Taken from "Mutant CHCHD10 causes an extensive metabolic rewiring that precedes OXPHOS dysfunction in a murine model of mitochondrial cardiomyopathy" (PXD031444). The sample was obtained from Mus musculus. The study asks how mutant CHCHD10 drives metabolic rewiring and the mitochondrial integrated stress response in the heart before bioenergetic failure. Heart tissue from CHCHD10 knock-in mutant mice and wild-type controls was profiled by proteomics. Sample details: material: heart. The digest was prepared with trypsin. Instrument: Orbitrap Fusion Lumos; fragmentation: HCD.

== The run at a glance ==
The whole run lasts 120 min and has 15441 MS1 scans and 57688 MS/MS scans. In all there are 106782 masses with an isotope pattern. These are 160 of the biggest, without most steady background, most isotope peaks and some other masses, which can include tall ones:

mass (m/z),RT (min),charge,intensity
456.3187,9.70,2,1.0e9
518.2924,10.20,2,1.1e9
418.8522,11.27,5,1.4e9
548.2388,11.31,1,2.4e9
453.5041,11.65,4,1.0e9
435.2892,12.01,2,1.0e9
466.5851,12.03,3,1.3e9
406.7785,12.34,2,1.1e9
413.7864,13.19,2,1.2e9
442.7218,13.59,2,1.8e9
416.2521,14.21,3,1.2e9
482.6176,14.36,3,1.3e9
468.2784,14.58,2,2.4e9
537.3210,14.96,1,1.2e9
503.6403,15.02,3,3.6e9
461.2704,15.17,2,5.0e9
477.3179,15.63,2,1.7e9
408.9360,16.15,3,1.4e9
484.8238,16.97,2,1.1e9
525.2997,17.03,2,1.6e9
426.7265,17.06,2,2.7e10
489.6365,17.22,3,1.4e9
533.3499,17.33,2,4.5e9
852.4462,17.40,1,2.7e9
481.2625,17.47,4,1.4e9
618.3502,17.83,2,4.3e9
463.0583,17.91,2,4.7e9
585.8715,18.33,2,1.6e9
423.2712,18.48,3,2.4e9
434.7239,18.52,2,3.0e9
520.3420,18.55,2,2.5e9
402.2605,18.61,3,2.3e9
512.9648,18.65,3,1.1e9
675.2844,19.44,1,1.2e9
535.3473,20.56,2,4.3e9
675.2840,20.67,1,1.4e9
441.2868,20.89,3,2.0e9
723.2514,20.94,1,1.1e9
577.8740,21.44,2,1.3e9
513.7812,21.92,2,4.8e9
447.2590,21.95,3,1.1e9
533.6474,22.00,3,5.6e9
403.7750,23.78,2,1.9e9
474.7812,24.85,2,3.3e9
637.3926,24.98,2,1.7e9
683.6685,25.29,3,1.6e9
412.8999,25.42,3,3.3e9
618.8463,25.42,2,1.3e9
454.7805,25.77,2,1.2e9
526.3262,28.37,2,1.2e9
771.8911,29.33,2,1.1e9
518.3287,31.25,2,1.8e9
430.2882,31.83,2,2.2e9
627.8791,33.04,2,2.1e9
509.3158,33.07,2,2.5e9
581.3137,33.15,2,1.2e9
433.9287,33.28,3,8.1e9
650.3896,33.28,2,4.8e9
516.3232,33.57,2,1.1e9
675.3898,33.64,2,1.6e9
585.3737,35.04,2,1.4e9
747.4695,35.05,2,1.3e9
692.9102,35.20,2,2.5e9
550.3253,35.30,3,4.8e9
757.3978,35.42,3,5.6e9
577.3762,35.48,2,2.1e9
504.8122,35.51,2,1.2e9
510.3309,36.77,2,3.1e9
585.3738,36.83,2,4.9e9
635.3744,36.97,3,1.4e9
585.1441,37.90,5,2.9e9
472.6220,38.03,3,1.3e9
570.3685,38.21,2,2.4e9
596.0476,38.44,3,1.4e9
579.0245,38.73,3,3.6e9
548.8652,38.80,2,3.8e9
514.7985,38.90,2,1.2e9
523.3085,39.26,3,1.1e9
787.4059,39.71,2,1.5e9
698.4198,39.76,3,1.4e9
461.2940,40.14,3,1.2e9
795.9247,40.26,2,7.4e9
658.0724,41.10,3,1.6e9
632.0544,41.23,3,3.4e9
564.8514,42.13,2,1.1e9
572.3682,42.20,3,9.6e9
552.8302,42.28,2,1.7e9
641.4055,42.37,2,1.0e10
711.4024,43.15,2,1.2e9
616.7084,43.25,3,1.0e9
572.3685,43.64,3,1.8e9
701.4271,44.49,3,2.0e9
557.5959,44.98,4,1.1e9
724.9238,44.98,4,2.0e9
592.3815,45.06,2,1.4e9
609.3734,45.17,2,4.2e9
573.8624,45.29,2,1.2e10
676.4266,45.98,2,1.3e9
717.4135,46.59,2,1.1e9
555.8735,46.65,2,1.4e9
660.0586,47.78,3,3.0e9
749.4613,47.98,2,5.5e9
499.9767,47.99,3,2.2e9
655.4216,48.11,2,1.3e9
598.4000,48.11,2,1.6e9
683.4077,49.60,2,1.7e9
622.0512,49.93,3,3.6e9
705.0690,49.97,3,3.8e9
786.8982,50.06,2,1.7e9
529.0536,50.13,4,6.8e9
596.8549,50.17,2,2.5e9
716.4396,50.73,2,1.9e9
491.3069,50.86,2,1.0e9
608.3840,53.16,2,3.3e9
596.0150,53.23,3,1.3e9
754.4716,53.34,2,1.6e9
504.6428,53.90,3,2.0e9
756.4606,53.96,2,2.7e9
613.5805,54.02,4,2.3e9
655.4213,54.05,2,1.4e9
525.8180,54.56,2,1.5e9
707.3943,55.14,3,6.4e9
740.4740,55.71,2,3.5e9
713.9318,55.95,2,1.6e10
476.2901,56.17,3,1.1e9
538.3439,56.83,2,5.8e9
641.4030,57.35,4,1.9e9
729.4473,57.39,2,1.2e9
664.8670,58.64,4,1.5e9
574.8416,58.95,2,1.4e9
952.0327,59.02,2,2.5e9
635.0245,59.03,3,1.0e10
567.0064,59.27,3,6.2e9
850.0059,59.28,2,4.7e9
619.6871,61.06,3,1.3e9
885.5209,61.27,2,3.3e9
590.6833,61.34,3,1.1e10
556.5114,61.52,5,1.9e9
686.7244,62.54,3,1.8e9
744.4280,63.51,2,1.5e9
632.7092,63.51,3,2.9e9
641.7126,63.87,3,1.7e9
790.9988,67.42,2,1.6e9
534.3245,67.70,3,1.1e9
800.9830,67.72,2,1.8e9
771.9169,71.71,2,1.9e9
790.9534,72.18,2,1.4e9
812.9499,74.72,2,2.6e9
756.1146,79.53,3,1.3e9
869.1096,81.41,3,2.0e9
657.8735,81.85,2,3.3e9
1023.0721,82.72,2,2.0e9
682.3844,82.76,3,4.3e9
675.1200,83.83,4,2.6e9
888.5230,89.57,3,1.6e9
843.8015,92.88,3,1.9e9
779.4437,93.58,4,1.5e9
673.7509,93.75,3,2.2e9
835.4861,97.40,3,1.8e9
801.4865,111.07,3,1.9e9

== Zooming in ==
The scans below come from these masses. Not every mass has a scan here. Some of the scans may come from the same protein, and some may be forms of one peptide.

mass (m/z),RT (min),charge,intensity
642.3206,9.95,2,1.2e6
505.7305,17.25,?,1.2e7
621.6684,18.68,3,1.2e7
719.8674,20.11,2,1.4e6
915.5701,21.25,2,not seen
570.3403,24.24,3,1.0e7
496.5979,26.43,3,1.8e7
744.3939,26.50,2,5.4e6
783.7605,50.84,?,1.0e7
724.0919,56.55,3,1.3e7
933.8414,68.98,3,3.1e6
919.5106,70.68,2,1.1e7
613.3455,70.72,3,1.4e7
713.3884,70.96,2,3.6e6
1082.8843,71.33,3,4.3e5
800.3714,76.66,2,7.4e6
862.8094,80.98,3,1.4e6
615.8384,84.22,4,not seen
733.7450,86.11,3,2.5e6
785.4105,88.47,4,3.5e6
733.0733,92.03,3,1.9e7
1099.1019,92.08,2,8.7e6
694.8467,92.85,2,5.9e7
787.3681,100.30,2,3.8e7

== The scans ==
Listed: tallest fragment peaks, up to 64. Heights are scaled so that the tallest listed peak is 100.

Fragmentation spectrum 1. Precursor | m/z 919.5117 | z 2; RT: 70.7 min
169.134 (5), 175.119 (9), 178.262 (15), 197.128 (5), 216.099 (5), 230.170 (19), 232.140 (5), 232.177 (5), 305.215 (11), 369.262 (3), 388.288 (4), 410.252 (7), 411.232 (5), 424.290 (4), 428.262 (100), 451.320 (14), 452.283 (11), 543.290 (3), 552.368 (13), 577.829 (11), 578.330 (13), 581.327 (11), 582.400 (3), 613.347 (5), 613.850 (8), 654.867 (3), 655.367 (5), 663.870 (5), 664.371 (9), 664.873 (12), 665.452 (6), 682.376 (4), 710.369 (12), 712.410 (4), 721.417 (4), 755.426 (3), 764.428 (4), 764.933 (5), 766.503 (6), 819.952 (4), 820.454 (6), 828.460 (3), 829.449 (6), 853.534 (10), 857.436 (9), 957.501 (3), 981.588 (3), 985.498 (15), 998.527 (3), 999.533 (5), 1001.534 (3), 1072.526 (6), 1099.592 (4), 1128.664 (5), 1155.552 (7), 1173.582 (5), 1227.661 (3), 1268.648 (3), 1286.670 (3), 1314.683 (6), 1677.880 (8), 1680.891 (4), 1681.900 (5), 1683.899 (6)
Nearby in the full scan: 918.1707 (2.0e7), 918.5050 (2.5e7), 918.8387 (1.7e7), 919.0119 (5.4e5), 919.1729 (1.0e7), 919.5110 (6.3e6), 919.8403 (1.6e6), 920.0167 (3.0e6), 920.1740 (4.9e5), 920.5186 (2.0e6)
What each peak is: cleaved tag 305.215, a1 424.290, y1 451.320, b1 452.283, y2 552.368, b2 581.327, y3 665.452, a3 682.376, b3 710.369, y4 766.503, y5 853.534, b4 857.436, a5 957.501, y6 981.588, b5 985.498, b6 1072.526, y7 1128.664, b7-H2O 1155.552, b7 1173.582, b8-H2O 1268.648, b8 1286.670
Best match: [+304.2071]-FEEFQSTLTK[+304.2071]
Certainty: 0.99

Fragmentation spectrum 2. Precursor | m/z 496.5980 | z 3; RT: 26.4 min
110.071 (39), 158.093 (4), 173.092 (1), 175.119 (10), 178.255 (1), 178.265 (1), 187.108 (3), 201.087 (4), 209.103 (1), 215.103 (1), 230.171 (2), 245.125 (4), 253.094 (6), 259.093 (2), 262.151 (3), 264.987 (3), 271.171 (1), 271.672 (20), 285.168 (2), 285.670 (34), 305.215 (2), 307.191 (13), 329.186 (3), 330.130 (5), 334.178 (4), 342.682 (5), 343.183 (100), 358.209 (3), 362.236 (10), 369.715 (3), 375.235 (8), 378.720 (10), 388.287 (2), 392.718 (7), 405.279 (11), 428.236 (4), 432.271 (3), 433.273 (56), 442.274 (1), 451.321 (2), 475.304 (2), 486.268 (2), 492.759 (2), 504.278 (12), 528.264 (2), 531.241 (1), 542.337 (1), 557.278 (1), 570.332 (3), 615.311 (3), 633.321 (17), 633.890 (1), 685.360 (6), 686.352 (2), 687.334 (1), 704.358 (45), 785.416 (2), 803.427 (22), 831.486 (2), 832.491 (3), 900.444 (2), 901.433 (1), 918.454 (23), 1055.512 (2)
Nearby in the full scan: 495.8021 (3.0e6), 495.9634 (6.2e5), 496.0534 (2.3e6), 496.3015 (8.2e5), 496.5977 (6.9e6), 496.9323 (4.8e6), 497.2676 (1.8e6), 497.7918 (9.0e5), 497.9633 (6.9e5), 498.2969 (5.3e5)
What each peak is: H immonium 110.071, y1-NH3 158.093, internal-AE-CO 173.092, y1 175.119, internal-DV-CO 187.108, internal-AE 201.087, internal-AH 209.103, internal-DV 215.103, y2-NH3 245.125, internal-HD 253.094, internal-EE 259.093, y2 262.151, b3(2+) 285.670, cleaved tag 305.215, internal-AEE 330.130, b4-H2O(2+) 334.178, b4(2+) 343.183, y3-NH3 358.209, b1 362.236, y3 375.235, b5(2+) 392.718, a2 405.279, b6(2+) 428.236, b2 433.273, y4-H2O 486.268, b7(2+) 492.759, y4 504.278, y9(2+) 528.264, a3 542.337, b8(2+) 557.278, b3 570.332, y5-H2O 615.311, y5 633.321, b4 685.360, y6-H2O 686.352, y6-NH3 687.334, y6 704.358, y7-H2O 785.416, y7 803.427, y8-H2O 900.444, y8-NH3 901.433, y8 918.454, y9 1055.512
Best match: [+304.2071]-GAHDVAEELSR
Certainty: 0.99

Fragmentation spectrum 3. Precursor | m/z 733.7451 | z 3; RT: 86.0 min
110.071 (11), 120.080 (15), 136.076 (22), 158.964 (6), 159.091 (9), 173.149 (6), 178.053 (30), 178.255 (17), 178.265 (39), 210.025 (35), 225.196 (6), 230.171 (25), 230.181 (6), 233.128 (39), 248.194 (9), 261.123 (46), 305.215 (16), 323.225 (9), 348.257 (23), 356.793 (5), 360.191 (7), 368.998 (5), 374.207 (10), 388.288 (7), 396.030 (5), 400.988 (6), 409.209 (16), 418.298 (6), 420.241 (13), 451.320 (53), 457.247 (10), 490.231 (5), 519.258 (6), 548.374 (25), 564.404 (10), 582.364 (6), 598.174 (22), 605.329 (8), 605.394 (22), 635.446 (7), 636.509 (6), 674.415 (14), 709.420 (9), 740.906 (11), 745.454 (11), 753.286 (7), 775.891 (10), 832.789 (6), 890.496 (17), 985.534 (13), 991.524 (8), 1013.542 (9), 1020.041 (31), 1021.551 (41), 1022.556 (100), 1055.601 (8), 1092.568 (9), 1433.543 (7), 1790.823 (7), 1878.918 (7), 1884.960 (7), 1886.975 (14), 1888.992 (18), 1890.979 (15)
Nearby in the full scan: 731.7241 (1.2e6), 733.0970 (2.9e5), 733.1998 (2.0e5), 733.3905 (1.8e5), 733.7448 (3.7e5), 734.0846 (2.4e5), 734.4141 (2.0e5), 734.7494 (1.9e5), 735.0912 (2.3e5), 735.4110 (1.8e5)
What each peak is: -
Best match: unidentified

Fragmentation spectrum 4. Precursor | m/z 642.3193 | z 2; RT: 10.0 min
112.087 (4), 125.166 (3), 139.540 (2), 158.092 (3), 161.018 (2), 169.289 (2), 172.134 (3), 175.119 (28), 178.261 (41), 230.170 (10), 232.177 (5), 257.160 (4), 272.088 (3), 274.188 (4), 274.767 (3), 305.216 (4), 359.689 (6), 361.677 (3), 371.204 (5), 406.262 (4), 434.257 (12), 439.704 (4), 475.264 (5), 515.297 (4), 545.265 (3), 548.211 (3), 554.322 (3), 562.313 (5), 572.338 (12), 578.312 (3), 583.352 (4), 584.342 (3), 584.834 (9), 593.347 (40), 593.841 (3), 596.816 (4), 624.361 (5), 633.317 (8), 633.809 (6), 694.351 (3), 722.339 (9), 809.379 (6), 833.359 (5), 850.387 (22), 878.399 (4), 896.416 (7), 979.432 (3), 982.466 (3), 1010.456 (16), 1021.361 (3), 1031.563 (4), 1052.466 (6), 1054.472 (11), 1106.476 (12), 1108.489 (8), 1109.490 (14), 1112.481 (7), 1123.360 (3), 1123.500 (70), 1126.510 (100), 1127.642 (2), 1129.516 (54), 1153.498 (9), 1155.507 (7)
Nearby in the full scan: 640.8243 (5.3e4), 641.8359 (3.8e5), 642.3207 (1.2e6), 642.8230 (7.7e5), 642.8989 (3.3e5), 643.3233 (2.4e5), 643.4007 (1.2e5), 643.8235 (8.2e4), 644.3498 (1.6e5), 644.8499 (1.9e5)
What each peak is: R-NH3 immonium 112.087, y1-NH3 158.092, y1 175.119, y2-NH3 257.160, y2 274.188, cleaved tag 305.216, y3-NH3 371.204, a1 406.262, b1 434.257, y4 475.264, y5-NH3 545.265, b2 562.313, precursor-H2O(2+) 633.317, precursor-NH3(2+) 633.809, a3 694.351, b3 722.339, b4 809.379, y7-NH3 833.359, y7 850.387, b5-H2O 878.399, b5 896.416, a6 982.466, b6 1010.456
Best match: [+304.2071]-EQC[+57.0215]SSNVR
Certainty: 0.99

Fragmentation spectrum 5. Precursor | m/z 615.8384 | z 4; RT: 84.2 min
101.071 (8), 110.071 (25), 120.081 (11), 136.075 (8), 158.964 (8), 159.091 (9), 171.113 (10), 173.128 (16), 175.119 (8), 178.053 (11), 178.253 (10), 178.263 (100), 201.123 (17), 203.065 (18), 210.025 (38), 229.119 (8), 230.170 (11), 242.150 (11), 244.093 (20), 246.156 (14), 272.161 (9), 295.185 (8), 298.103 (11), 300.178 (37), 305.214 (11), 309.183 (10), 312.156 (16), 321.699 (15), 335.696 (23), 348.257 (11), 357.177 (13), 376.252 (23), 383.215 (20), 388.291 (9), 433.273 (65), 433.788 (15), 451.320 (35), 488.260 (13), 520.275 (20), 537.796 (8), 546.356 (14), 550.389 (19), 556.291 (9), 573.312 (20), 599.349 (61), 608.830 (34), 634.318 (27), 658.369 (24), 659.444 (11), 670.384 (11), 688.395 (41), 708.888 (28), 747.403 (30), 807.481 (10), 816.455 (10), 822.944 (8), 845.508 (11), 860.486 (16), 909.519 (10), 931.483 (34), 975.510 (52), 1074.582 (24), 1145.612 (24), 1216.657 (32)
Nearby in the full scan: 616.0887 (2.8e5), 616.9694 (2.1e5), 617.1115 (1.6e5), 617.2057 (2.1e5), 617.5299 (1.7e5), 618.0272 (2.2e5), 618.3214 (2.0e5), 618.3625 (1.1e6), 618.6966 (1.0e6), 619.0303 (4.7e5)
What each peak is: Q immonium 101.071, H immonium 110.071, internal-VA 171.113, internal-TV-CO 173.128, y1 175.119, internal-TV 201.123, internal-DL 229.119, internal-VAA 242.150, internal-QD 244.093, y2 246.156, internal-TVA 272.161, cleaved tag 305.214, a1 348.257, internal-QDL 357.177, b1 376.252, y3 383.215, b2 433.273, y8(2+) 488.260, y4 520.275, y9(2+) 537.796, y10(2+) 573.312, b4-H2O 599.349, y11(2+) 608.830, y5 634.318, y12(2+) 658.369, b5-H2O 670.384, b5 688.395, y13(2+) 708.888, y6 747.403, b6 816.455, y15(2+) 822.944, y7 860.486, b7 931.483, y8 975.510, y9 1074.582, b9 1145.612, y11 1216.657
Best match: [+304.2071]-AGPSAQDLTVAAVDLLNHHAR
Certainty: 0.99

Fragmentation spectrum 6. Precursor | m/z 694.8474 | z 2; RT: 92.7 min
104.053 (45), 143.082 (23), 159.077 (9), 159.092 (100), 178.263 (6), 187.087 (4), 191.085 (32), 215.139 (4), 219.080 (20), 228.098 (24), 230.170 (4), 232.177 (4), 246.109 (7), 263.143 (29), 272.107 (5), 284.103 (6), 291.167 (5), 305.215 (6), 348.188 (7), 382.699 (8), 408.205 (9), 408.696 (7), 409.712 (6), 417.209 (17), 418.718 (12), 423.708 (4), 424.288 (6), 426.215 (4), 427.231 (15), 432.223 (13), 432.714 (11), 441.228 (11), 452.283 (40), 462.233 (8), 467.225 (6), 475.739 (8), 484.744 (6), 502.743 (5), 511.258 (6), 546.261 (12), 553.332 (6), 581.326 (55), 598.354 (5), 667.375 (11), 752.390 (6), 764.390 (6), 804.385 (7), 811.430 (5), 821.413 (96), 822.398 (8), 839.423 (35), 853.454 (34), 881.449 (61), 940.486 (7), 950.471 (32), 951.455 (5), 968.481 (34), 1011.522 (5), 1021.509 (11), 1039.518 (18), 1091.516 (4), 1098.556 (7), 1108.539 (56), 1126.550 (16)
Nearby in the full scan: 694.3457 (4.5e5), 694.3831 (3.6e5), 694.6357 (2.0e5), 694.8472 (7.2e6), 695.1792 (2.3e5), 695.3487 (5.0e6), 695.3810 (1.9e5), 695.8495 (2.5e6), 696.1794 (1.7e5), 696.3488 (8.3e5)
What each peak is: M immonium 104.053, internal-SA 159.077, W immonium 159.092, internal-SM-CO 191.085, internal-SM 219.080, internal-SAS-H2O 228.098, internal-SAS 246.109, y2 263.143, cleaved tag 305.215, a1 424.288, b1 452.283, a2 553.332, b2 581.326, a3 667.375, a4 853.454, b4 881.449, a5 940.486, b5-H2O 950.471, b5-NH3 951.455, b5 968.481, a6 1011.522, b6-H2O 1021.509, b6 1039.518, a7 1098.556, b7-H2O 1108.539, b7 1126.550
Best match: [+304.2071]-FENWSASMI
Certainty: 0.99

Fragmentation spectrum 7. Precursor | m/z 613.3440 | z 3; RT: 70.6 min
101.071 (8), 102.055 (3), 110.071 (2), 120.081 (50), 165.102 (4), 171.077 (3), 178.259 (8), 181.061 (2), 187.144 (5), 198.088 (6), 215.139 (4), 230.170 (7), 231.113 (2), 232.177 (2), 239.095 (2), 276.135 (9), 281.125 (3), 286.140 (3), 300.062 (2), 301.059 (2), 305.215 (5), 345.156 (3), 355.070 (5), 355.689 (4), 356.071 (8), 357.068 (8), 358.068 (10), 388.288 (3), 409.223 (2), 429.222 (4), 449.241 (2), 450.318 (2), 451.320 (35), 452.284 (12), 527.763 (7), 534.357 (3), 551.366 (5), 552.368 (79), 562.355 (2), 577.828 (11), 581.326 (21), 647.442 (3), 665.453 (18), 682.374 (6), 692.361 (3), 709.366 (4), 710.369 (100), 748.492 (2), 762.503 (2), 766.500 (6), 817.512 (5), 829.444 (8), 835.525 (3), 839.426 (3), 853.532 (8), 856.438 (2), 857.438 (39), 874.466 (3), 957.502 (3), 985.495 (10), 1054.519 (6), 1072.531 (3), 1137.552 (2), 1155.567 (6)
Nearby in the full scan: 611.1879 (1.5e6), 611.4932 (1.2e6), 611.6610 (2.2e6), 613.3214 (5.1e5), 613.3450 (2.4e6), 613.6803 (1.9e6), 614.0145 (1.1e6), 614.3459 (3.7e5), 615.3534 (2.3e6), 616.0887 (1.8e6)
The same neutral mass as scan 1, at another charge and at about the same time. Shared peaks include scan 1's b4, b5, b6, y1, y2, y3, y4 and y5.
What each peak is: Q immonium 101.071, E immonium 102.055, F immonium 120.081, internal-TL-CO 187.144, internal-TL 215.139, internal-FQ 276.135, cleaved tag 305.215, y1 451.320, b1 452.284, y2-H2O 534.357, y2 552.368, b2 581.326, y3-H2O 647.442, y3 665.453, a3 682.374, b3-H2O 692.361, b3 710.369, y4-H2O 748.492, y4 766.500, a4 829.444, y5-H2O 835.525, b4-H2O 839.426, y5 853.532, b4 857.438, a5 957.502, b5 985.495, b6-H2O 1054.519, b6 1072.531, b7-H2O 1155.567
Best match: [+304.2071]-FEEFQSTLTK[+304.2071]
Certainty: 0.99

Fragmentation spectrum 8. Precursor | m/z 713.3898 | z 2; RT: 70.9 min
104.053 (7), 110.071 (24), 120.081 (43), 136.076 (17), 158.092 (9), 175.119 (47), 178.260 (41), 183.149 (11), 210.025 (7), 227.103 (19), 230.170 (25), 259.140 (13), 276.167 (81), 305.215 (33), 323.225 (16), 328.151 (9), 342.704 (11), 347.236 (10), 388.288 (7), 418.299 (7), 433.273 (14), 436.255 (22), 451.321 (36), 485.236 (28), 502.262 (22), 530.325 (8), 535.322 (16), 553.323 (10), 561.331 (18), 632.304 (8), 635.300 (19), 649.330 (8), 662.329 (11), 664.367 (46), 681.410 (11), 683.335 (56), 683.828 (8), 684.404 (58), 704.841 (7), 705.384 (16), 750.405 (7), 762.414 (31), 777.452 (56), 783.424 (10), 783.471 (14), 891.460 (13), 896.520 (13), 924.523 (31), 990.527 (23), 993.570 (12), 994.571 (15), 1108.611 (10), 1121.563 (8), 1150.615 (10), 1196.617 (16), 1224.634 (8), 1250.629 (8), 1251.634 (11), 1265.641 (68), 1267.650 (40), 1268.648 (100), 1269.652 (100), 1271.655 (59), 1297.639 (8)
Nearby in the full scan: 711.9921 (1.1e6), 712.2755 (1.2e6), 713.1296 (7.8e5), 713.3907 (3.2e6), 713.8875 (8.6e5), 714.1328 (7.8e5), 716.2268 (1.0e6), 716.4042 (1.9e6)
What each peak is: M immonium 104.053, F immonium 120.081, y1-NH3 158.092, y1 175.119, y2-NH3 259.140, y2 276.167, cleaved tag 305.215, internal-PET 328.151, b1 436.255, y4-NH3 485.236, y4 502.262, b2 535.322, y5-NH3 632.304, y5 649.330, b3 664.367, y6 762.414, b4 777.452, y7 891.460, a5 896.520, b5 924.523, y8 990.527, b7 1150.615
Best match: [+304.2071]-MVELFPETR
Certainty: 0.99

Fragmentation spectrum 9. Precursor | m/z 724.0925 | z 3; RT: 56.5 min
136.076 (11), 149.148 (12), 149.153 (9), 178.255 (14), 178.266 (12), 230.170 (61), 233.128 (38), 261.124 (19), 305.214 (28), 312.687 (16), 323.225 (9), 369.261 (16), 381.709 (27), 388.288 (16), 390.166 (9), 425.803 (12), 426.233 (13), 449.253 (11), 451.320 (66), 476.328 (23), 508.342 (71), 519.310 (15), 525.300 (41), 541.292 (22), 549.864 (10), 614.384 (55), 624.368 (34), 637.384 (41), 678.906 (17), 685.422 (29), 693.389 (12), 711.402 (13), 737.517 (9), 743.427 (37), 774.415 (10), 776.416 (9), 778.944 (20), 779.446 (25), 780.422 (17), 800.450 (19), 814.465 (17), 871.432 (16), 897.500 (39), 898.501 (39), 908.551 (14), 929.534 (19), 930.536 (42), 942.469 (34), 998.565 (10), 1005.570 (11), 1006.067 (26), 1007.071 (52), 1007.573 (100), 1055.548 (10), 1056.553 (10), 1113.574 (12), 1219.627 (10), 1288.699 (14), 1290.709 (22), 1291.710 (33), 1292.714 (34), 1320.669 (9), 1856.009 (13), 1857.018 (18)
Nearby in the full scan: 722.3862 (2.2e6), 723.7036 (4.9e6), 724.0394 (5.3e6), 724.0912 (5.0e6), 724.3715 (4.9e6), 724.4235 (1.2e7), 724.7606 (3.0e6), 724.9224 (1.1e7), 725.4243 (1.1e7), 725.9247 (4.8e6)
What each peak is: Y immonium 136.076, cleaved tag 305.214, b1(2+) 369.261, b2(2+) 425.803, y1 451.320, b3(2+) 476.328, b4(2+) 549.864, y2 614.384, b6(2+) 678.906, y3 685.422, b1 737.517, b7(2+) 743.427, b8(2+) 778.944, b8(2+)+i 779.446, y4 814.465, y7 1219.627, y8 1320.669
Best match: [+304.2071]-K[+304.2071]LTFEEEAYK[+304.2071]
Certainty: 0.99
Another precursor seems to contribute: [+304.2071]-GYVSC[+57.0215]ALGC[+57.0215]PYEGK[+304.2071]/3 at m/z 723.70, with y2 508.342, b2 525.300, b3 624.368, y3 637.384, b4 711.402, y4 800.450, b5 871.432, y5 897.500, b6 942.469, b7 1055.548

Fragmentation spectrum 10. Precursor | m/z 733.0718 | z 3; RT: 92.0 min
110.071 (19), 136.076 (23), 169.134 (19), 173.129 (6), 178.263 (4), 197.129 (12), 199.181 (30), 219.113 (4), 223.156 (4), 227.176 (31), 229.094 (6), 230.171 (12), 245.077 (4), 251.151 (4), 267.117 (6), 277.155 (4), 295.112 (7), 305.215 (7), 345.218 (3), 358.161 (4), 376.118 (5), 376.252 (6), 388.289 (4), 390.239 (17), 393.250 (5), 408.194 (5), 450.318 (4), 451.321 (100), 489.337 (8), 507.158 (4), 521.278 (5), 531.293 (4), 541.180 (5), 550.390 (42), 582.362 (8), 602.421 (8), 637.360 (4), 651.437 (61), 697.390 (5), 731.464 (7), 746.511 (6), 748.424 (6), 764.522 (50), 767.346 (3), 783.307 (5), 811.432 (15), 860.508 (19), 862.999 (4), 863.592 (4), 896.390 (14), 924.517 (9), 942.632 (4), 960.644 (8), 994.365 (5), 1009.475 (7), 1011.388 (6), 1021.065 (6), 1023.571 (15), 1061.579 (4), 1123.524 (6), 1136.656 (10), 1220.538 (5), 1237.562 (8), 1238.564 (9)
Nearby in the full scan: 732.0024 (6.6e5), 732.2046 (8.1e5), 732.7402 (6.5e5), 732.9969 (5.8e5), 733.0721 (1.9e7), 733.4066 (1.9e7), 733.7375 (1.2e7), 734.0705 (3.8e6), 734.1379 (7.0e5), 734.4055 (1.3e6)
What each peak is: Y immonium 136.076, internal-PV-CO 169.134, internal-PV 197.129, a2 199.181, b2 227.176, internal-NN 229.094, internal-DE 245.077, internal-YM-CO 267.117, internal-LY 277.155, internal-YM 295.112, cleaved tag 305.215, internal-DEI 358.161, internal-MDE 376.118, b3 390.239, internal-LYM 408.194, y1 451.321, internal-MMDE 507.158, b4 521.278, internal-YMMD 541.180, y2 550.390, y3 651.437, y4-H2O 746.511, y4 764.522, b6 767.346, y5 863.592, b7 896.390, y6-H2O 942.632, y6 960.644, b8 1009.475, b9 1123.524, b10-NH3 1220.538, b10 1237.562, b10+i 1238.564
Best match: ILYMMDEINNPVLTVK[+304.2071]
Certainty: 0.99

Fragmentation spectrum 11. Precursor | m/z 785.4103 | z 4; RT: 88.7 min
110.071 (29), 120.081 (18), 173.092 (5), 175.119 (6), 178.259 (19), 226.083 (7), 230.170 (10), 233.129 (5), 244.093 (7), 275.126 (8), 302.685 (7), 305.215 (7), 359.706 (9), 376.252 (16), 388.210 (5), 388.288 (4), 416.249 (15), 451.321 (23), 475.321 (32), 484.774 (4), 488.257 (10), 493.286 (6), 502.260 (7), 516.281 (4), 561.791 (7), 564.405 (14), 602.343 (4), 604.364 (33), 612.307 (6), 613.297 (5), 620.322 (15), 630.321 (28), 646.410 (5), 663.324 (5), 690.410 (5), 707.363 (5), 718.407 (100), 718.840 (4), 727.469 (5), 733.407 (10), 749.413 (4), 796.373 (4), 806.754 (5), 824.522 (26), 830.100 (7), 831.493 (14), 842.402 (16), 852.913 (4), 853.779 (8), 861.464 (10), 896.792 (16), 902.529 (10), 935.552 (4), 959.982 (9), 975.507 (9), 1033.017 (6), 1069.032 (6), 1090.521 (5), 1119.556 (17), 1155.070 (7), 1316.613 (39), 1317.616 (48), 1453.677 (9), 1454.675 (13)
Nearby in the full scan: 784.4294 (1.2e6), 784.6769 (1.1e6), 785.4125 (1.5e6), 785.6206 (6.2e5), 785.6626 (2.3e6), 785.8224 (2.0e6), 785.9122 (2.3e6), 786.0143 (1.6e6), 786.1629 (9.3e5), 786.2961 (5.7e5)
What each peak is: H immonium 110.071, F immonium 120.081, internal-AT 173.092, y1 175.119, internal-EN-H2O 226.083, internal-EN 244.093, internal-HH 275.126, cleaved tag 305.215, b1 376.252, internal-LHH 388.210, b2 475.321, y4 502.260, b3 604.364, y5-H2O 612.307, y5-NH3 613.297, y5 630.321, a4 690.410, b4 718.407, b5 831.493, y7 842.402, b6 902.529, y17(2+) 1033.017, y9 1090.521, y11 1316.613, y11+i 1317.616, y12 1453.677, y12+i 1454.675
Best match: [+304.2071]-AVENLATAFTILHHPEFTPDQPTER
Certainty: 0.99

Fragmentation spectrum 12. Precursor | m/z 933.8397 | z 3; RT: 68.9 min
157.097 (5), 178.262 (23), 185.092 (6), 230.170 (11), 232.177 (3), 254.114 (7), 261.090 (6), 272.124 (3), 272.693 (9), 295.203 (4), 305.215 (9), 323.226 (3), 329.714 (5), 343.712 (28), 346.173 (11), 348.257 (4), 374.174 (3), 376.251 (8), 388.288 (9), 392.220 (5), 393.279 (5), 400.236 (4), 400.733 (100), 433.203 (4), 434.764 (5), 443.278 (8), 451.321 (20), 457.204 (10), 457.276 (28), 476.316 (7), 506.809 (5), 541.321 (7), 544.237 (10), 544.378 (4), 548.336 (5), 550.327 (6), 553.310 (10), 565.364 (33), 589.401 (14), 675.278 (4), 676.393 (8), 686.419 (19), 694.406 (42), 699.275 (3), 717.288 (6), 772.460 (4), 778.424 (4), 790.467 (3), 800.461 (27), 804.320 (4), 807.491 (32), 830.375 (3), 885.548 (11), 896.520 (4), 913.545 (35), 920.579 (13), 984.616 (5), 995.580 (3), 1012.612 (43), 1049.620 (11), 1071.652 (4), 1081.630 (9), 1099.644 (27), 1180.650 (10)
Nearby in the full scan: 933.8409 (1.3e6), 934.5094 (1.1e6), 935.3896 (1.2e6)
What each peak is: internal-SPS-H2O 254.114, internal-SPS 272.124, cleaved tag 305.215, a1 348.257, internal-MEL 374.174, b1 376.251, y1 451.321, internal-PSSGQ 457.204, y2-NH3 548.336, y2 565.364, y3-H2O 676.393, b4-CH4SO 686.419, y3 694.406, y4-NH3 790.467, b5-CH4SO 800.461, y4 807.491, b6-CH4SO 913.545, y5 920.579, b7-CH4SO 1012.612, y6 1049.620, b8-CH4SO 1099.644, y7 1180.650
Best match: [+304.2071]-AM[+15.9949]LNNLVSPSSGQMELLENK[+304.2071]
Certainty: 0.85
Other candidates: [+304.2071]-AMLNNLVSPSSGQM[+15.9949]ELLENK[+304.2071] - 0.05
These differ only in where the modification sits.

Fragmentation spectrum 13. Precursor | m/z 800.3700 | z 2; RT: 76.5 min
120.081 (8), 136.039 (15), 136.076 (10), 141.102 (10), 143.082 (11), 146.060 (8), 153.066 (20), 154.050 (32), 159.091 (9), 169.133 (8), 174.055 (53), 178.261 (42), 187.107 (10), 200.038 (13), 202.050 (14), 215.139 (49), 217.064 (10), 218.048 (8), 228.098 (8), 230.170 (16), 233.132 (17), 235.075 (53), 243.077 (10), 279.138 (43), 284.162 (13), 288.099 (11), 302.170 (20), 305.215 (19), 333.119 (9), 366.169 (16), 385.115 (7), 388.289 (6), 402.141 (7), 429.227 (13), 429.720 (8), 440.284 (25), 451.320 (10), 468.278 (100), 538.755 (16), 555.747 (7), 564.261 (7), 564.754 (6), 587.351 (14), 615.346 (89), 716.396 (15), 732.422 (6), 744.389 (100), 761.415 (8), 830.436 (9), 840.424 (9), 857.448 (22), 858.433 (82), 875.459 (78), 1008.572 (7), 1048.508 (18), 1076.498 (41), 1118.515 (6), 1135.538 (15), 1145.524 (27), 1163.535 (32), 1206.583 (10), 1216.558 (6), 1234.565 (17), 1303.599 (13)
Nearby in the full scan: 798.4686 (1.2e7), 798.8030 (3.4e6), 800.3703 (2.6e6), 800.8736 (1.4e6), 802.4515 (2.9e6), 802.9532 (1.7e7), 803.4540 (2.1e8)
What each peak is: F immonium 120.081, Y immonium 136.076, W immonium 159.091, y2-CH4SO 215.139, internal-SM[+15.9949]-H2O 217.064, internal-SM[+15.9949] 235.075, y2 279.138, y3-CH4SO 302.170, cleaved tag 305.215, internal-NW[+31.9898] 333.119, y3 366.169, a1 440.284, b1 468.278, a2 587.351, b2 615.346, a3 716.396, b3 744.389, a4 830.436, b4-H2O 840.424, b4 858.433, a5 1048.508, b5 1076.498, a6 1135.538, b6-H2O 1145.524, b6 1163.535, a7 1206.583, b7-H2O 1216.558, b7 1234.565, b8-H2O 1303.599
Best match: [+304.2071]-YFENW[+31.9898]SASM[+15.9949]I
Certainty: 0.90

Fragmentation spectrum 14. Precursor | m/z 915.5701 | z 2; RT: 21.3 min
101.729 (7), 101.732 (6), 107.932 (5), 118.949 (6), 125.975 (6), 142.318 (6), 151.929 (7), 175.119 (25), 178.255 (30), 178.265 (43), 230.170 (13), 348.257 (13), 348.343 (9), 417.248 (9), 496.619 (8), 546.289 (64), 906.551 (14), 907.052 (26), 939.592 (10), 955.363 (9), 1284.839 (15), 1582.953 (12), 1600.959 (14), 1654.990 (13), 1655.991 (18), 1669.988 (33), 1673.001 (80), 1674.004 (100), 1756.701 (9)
What each peak is: y1 175.119, y3 417.248, y4 546.289, precursor-H2O(2+) 906.551, precursor-NH3(2+) 907.052, b3 1284.839, b6 1655.991
Best match: [+304.2071]-K[+304.2071]K[+304.2071]DELER
Certainty: 0.35

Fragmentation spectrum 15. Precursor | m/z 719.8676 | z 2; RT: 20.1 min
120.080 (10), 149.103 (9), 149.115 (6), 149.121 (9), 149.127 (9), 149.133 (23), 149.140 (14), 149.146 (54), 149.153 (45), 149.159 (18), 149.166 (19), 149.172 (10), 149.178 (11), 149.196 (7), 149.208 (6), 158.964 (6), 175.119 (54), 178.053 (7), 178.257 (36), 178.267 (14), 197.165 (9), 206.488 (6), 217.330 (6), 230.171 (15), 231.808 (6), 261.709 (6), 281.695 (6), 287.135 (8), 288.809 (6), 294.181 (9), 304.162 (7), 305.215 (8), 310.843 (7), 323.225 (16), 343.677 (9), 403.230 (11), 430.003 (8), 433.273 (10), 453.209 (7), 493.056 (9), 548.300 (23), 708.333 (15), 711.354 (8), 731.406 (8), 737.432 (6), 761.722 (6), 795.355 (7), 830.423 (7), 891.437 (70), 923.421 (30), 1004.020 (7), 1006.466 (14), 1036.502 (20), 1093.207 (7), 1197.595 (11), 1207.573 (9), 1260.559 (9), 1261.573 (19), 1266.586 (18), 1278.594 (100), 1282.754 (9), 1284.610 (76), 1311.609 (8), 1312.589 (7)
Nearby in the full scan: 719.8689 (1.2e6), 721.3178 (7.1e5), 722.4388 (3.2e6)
What each peak is: y1 175.119, y2-NH3 287.135, y2 304.162, cleaved tag 305.215, y3 403.230, b1 433.273, b2 548.300, b3 708.333, precursor-NH3(2+) 711.354, y6 731.406, b4 795.355, y7 891.437, b5 923.421, y8 1006.466, b6 1036.502
Best match: [+304.2071]-QDC[+57.0215]SQLVER
Certainty: 0.99

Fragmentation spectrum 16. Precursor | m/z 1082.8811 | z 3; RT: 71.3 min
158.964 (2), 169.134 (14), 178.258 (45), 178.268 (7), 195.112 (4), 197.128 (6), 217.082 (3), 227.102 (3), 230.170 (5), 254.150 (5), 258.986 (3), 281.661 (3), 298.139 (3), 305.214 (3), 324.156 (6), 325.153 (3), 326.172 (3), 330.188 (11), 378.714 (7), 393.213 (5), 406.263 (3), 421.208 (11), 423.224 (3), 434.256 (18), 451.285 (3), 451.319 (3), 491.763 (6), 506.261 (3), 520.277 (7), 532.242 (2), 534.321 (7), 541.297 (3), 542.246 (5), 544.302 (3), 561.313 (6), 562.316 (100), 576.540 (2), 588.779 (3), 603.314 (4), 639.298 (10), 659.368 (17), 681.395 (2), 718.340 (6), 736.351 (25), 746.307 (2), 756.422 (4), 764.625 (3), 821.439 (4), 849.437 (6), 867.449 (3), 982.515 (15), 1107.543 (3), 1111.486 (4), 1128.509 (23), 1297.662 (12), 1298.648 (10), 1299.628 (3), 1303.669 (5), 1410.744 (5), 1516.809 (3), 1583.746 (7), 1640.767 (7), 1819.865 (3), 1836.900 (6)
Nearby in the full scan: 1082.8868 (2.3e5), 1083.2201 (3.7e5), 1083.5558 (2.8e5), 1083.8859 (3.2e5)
What each peak is: internal-PV-CO 169.134, internal-PP 195.112, internal-PV 197.128, internal-TD 217.082, internal-PE 227.102, internal-PVG 254.150, cleaved tag 305.214, internal-PPE 324.156, internal-PEV 326.172, a1 406.263, internal-PPPE 421.208, internal-PPEV 423.224, b1 434.256, internal-PPPEV 520.277, a2 534.321, internal-PEVTD 542.246, b2-H2O 544.302, b2 562.316, internal-PPEVTD 639.298, b3 659.368, y7 746.307, b4 756.422, b6 982.515, y10-NH3 1111.486, y10 1128.509, b9 1297.662, b10 1410.744, y15 1583.746, y16 1640.767, y18-NH3 1819.865, y18 1836.900
Best match: [+304.2071]-EQPPPEVTDIPVGPSTGLPREPDAC[+57.0215]LNG
Certainty: 0.90

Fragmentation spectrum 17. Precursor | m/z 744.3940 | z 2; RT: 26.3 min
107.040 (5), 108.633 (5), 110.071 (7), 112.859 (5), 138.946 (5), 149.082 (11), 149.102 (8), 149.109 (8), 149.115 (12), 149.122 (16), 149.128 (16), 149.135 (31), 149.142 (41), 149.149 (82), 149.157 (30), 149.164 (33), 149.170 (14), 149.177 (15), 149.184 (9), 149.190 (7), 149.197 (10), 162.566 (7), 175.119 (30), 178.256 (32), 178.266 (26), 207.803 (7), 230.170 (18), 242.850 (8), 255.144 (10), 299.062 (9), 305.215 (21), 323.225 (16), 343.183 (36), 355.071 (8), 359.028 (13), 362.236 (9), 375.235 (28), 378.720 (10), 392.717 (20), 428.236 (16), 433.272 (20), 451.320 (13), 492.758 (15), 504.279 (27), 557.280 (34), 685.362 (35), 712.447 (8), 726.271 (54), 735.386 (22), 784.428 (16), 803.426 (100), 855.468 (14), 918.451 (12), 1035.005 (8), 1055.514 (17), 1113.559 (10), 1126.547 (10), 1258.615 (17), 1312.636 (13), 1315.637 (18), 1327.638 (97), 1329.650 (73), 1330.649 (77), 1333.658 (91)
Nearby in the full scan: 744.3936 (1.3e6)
Same neutral mass as scan 2, at another charge and at about the same time. Recurring here: scan 2's b7(2+), b8(2+), y1, y3, y4, y7, y8 and y9.
What each peak is: H immonium 110.071, y1 175.119, cleaved tag 305.215, b1 362.236, y3 375.235, b5(2+) 392.717, b6(2+) 428.236, b2 433.272, b7(2+) 492.758, y4 504.279, b8(2+) 557.280, b4 685.362, precursor-H2O(2+) 735.386, b5 784.428, y7 803.426, b6 855.468, y8 918.451, y9 1055.514, b8 1113.559, y10 1126.547
Best match: [+304.2071]-GAHDVAEELSR
Certainty: 0.99

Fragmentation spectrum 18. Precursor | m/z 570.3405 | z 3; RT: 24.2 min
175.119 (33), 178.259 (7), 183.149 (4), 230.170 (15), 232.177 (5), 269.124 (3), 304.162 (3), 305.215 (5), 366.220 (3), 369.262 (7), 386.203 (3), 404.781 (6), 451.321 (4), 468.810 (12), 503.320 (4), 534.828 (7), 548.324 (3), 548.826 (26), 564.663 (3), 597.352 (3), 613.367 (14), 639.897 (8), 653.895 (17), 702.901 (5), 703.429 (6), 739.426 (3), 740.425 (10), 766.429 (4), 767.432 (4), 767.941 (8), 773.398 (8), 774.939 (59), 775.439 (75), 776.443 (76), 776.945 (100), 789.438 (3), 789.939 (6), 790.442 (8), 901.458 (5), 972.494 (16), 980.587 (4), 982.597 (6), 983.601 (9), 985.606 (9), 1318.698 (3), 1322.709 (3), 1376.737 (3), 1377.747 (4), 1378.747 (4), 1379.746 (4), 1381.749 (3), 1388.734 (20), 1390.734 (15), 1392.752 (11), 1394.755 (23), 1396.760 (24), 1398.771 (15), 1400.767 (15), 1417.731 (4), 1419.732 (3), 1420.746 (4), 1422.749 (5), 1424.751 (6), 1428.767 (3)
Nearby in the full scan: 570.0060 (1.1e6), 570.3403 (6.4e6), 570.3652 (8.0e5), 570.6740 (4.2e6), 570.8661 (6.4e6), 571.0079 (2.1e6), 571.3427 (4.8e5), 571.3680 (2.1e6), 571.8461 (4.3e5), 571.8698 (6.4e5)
What each peak is: y1 175.119, y2 304.162, cleaved tag 305.215, b1(2+) 369.262, y3-NH3 386.203, b2(2+) 404.781, b3(2+) 468.810, b4(2+) 548.826, precursor-NH3(3+) 564.663, b5(2+) 597.352, y5 613.367, b6(2+) 653.895, b7(2+) 703.429, y6 773.398, y7 901.458, y8 972.494
Best match: [+304.2071]-K[+304.2071]AQC[+57.0215]PIVER
Certainty: 0.99

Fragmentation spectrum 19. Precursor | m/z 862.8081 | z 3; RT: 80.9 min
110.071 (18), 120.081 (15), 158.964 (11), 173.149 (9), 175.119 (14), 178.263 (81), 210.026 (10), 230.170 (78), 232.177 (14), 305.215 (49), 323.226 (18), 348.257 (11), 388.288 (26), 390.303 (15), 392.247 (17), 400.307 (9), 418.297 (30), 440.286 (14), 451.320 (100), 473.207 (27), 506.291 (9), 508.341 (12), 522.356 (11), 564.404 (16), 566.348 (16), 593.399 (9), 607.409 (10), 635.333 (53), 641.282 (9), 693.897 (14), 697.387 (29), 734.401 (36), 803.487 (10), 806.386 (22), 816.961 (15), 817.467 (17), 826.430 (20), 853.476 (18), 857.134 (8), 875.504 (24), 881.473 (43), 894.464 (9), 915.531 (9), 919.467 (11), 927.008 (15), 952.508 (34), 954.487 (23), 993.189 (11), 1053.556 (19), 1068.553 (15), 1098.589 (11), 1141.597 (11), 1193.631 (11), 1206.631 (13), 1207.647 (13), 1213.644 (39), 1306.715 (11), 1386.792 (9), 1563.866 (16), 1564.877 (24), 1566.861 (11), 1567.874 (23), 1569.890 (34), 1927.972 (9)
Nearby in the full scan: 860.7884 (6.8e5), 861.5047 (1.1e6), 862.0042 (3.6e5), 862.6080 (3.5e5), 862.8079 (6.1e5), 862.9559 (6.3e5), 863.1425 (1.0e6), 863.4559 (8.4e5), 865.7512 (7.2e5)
What each peak is: F immonium 120.081, cleaved tag 305.215, b1 392.247, y1 451.320, b2 506.291, y2 566.348, b3 635.333, y6(2+) 693.897, y3 697.387, b4 734.401, b9(2+) 816.961, b9(2+)+i 817.467, y4 826.430, y9(2+) 853.476, precursor-NH3(3+) 857.134, b5 881.473, y10(2+) 927.008, b6 952.508, y5 954.487, b7 1053.556, b13(2+) 1068.553, y6 1386.792
Best match: [+304.2071]-SNEVFATFK[+304.2071]QEMDK[+304.2071]
Certainty: 0.99

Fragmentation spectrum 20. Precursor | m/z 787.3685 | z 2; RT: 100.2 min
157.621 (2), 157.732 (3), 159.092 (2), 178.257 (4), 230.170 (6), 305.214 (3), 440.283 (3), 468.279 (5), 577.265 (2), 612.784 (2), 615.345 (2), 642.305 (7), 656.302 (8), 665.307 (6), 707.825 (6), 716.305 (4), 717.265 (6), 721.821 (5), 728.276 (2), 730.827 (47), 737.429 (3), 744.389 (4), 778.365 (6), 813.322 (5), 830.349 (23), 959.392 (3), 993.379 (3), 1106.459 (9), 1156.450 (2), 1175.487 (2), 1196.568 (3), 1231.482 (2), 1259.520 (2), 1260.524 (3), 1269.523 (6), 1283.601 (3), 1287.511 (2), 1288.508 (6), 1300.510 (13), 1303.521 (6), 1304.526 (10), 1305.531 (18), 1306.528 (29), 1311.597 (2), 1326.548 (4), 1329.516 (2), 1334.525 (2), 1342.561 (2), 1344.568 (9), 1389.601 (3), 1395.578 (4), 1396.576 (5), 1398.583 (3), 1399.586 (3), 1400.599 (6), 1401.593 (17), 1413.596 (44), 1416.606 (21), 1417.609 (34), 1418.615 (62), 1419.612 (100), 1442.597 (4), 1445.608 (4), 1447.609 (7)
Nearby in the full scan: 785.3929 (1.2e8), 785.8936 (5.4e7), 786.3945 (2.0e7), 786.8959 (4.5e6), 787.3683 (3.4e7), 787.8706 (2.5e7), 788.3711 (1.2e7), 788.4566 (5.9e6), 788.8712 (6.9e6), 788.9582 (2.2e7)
What each peak is: -
Best match: unidentified

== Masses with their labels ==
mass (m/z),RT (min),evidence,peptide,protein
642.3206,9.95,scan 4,[+304.2071]-EQC[+57.0215]SSNVR,Fbxo40
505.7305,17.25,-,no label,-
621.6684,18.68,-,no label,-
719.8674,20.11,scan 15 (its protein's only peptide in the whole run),[+304.2071]-QDC[+57.0215]SQLVER,Hectd1 (rests on one peptide)
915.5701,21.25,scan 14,[+304.2071]-K[+304.2071]K[+304.2071]DELER (only a guess),"Rps5, if the peptide is right"
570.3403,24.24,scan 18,[+304.2071]-K[+304.2071]AQC[+57.0215]PIVER,Rps5
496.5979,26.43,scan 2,[+304.2071]-GAHDVAEELSR,Txlnb
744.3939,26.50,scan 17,[+304.2071]-GAHDVAEELSR,Txlnb
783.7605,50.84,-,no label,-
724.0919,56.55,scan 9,[+304.2071]-K[+304.2071]LTFEEEAYK[+304.2071],Htatip2
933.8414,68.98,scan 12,[+304.2071]-AM[+15.9949]LNNLVSPSSGQMELLENK[+304.2071] (site uncertain),Htatip2
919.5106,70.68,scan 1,[+304.2071]-FEEFQSTLTK[+304.2071],Txlnb
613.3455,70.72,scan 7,[+304.2071]-FEEFQSTLTK[+304.2071],Txlnb
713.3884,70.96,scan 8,[+304.2071]-MVELFPETR,Fbxo40
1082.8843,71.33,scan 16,[+304.2071]-EQPPPEVTDIPVGPSTGLPREPDAC[+57.0215]LNG,Txlnb
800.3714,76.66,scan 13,[+304.2071]-YFENW[+31.9898]SASM[+15.9949]I,Mtco2
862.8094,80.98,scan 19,[+304.2071]-SNEVFATFK[+304.2071]QEMDK[+304.2071],Txlnb
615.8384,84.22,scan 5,[+304.2071]-AGPSAQDLTVAAVDLLNHHAR,Tgfbrap1
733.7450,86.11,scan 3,no label,-
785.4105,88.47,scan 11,[+304.2071]-AVENLATAFTILHHPEFTPDQPTER,Txlnb
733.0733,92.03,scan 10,ILYMMDEINNPVLTVK[+304.2071],Mtco2
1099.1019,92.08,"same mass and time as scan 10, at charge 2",ILYMMDEINNPVLTVK[+304.2071],Mtco2
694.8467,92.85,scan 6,[+304.2071]-FENWSASMI,Mtco2
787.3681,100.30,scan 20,no label,-

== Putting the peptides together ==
- Scans 1, 2, 7, 11, 16, 17 and 19: 5 peptides of Beta-taxilin (Txlnb, Q8VBT1). These scans cover residues 54-64, 370-393, 502-526 and 656-683 of its 685 residues.
- Scans 4 and 8: 2 peptides of F-box only protein 40 (Fbxo40, P62932). These scans cover residues 143-151 and 250-257 of its 710 residues.
- Scans 6, 10 and 13: 3 peptides of Cytochrome c oxidase subunit 2 (Mtco2, P00405). These scans cover residues 83-98 and 218-227 of its 227 residues.
- Scans 9 and 12: 2 peptides of Protein HTATIP2 (Htatip2, Q9Z2G9). These scans cover residues 54-63 and 209-228 of its 242 residues.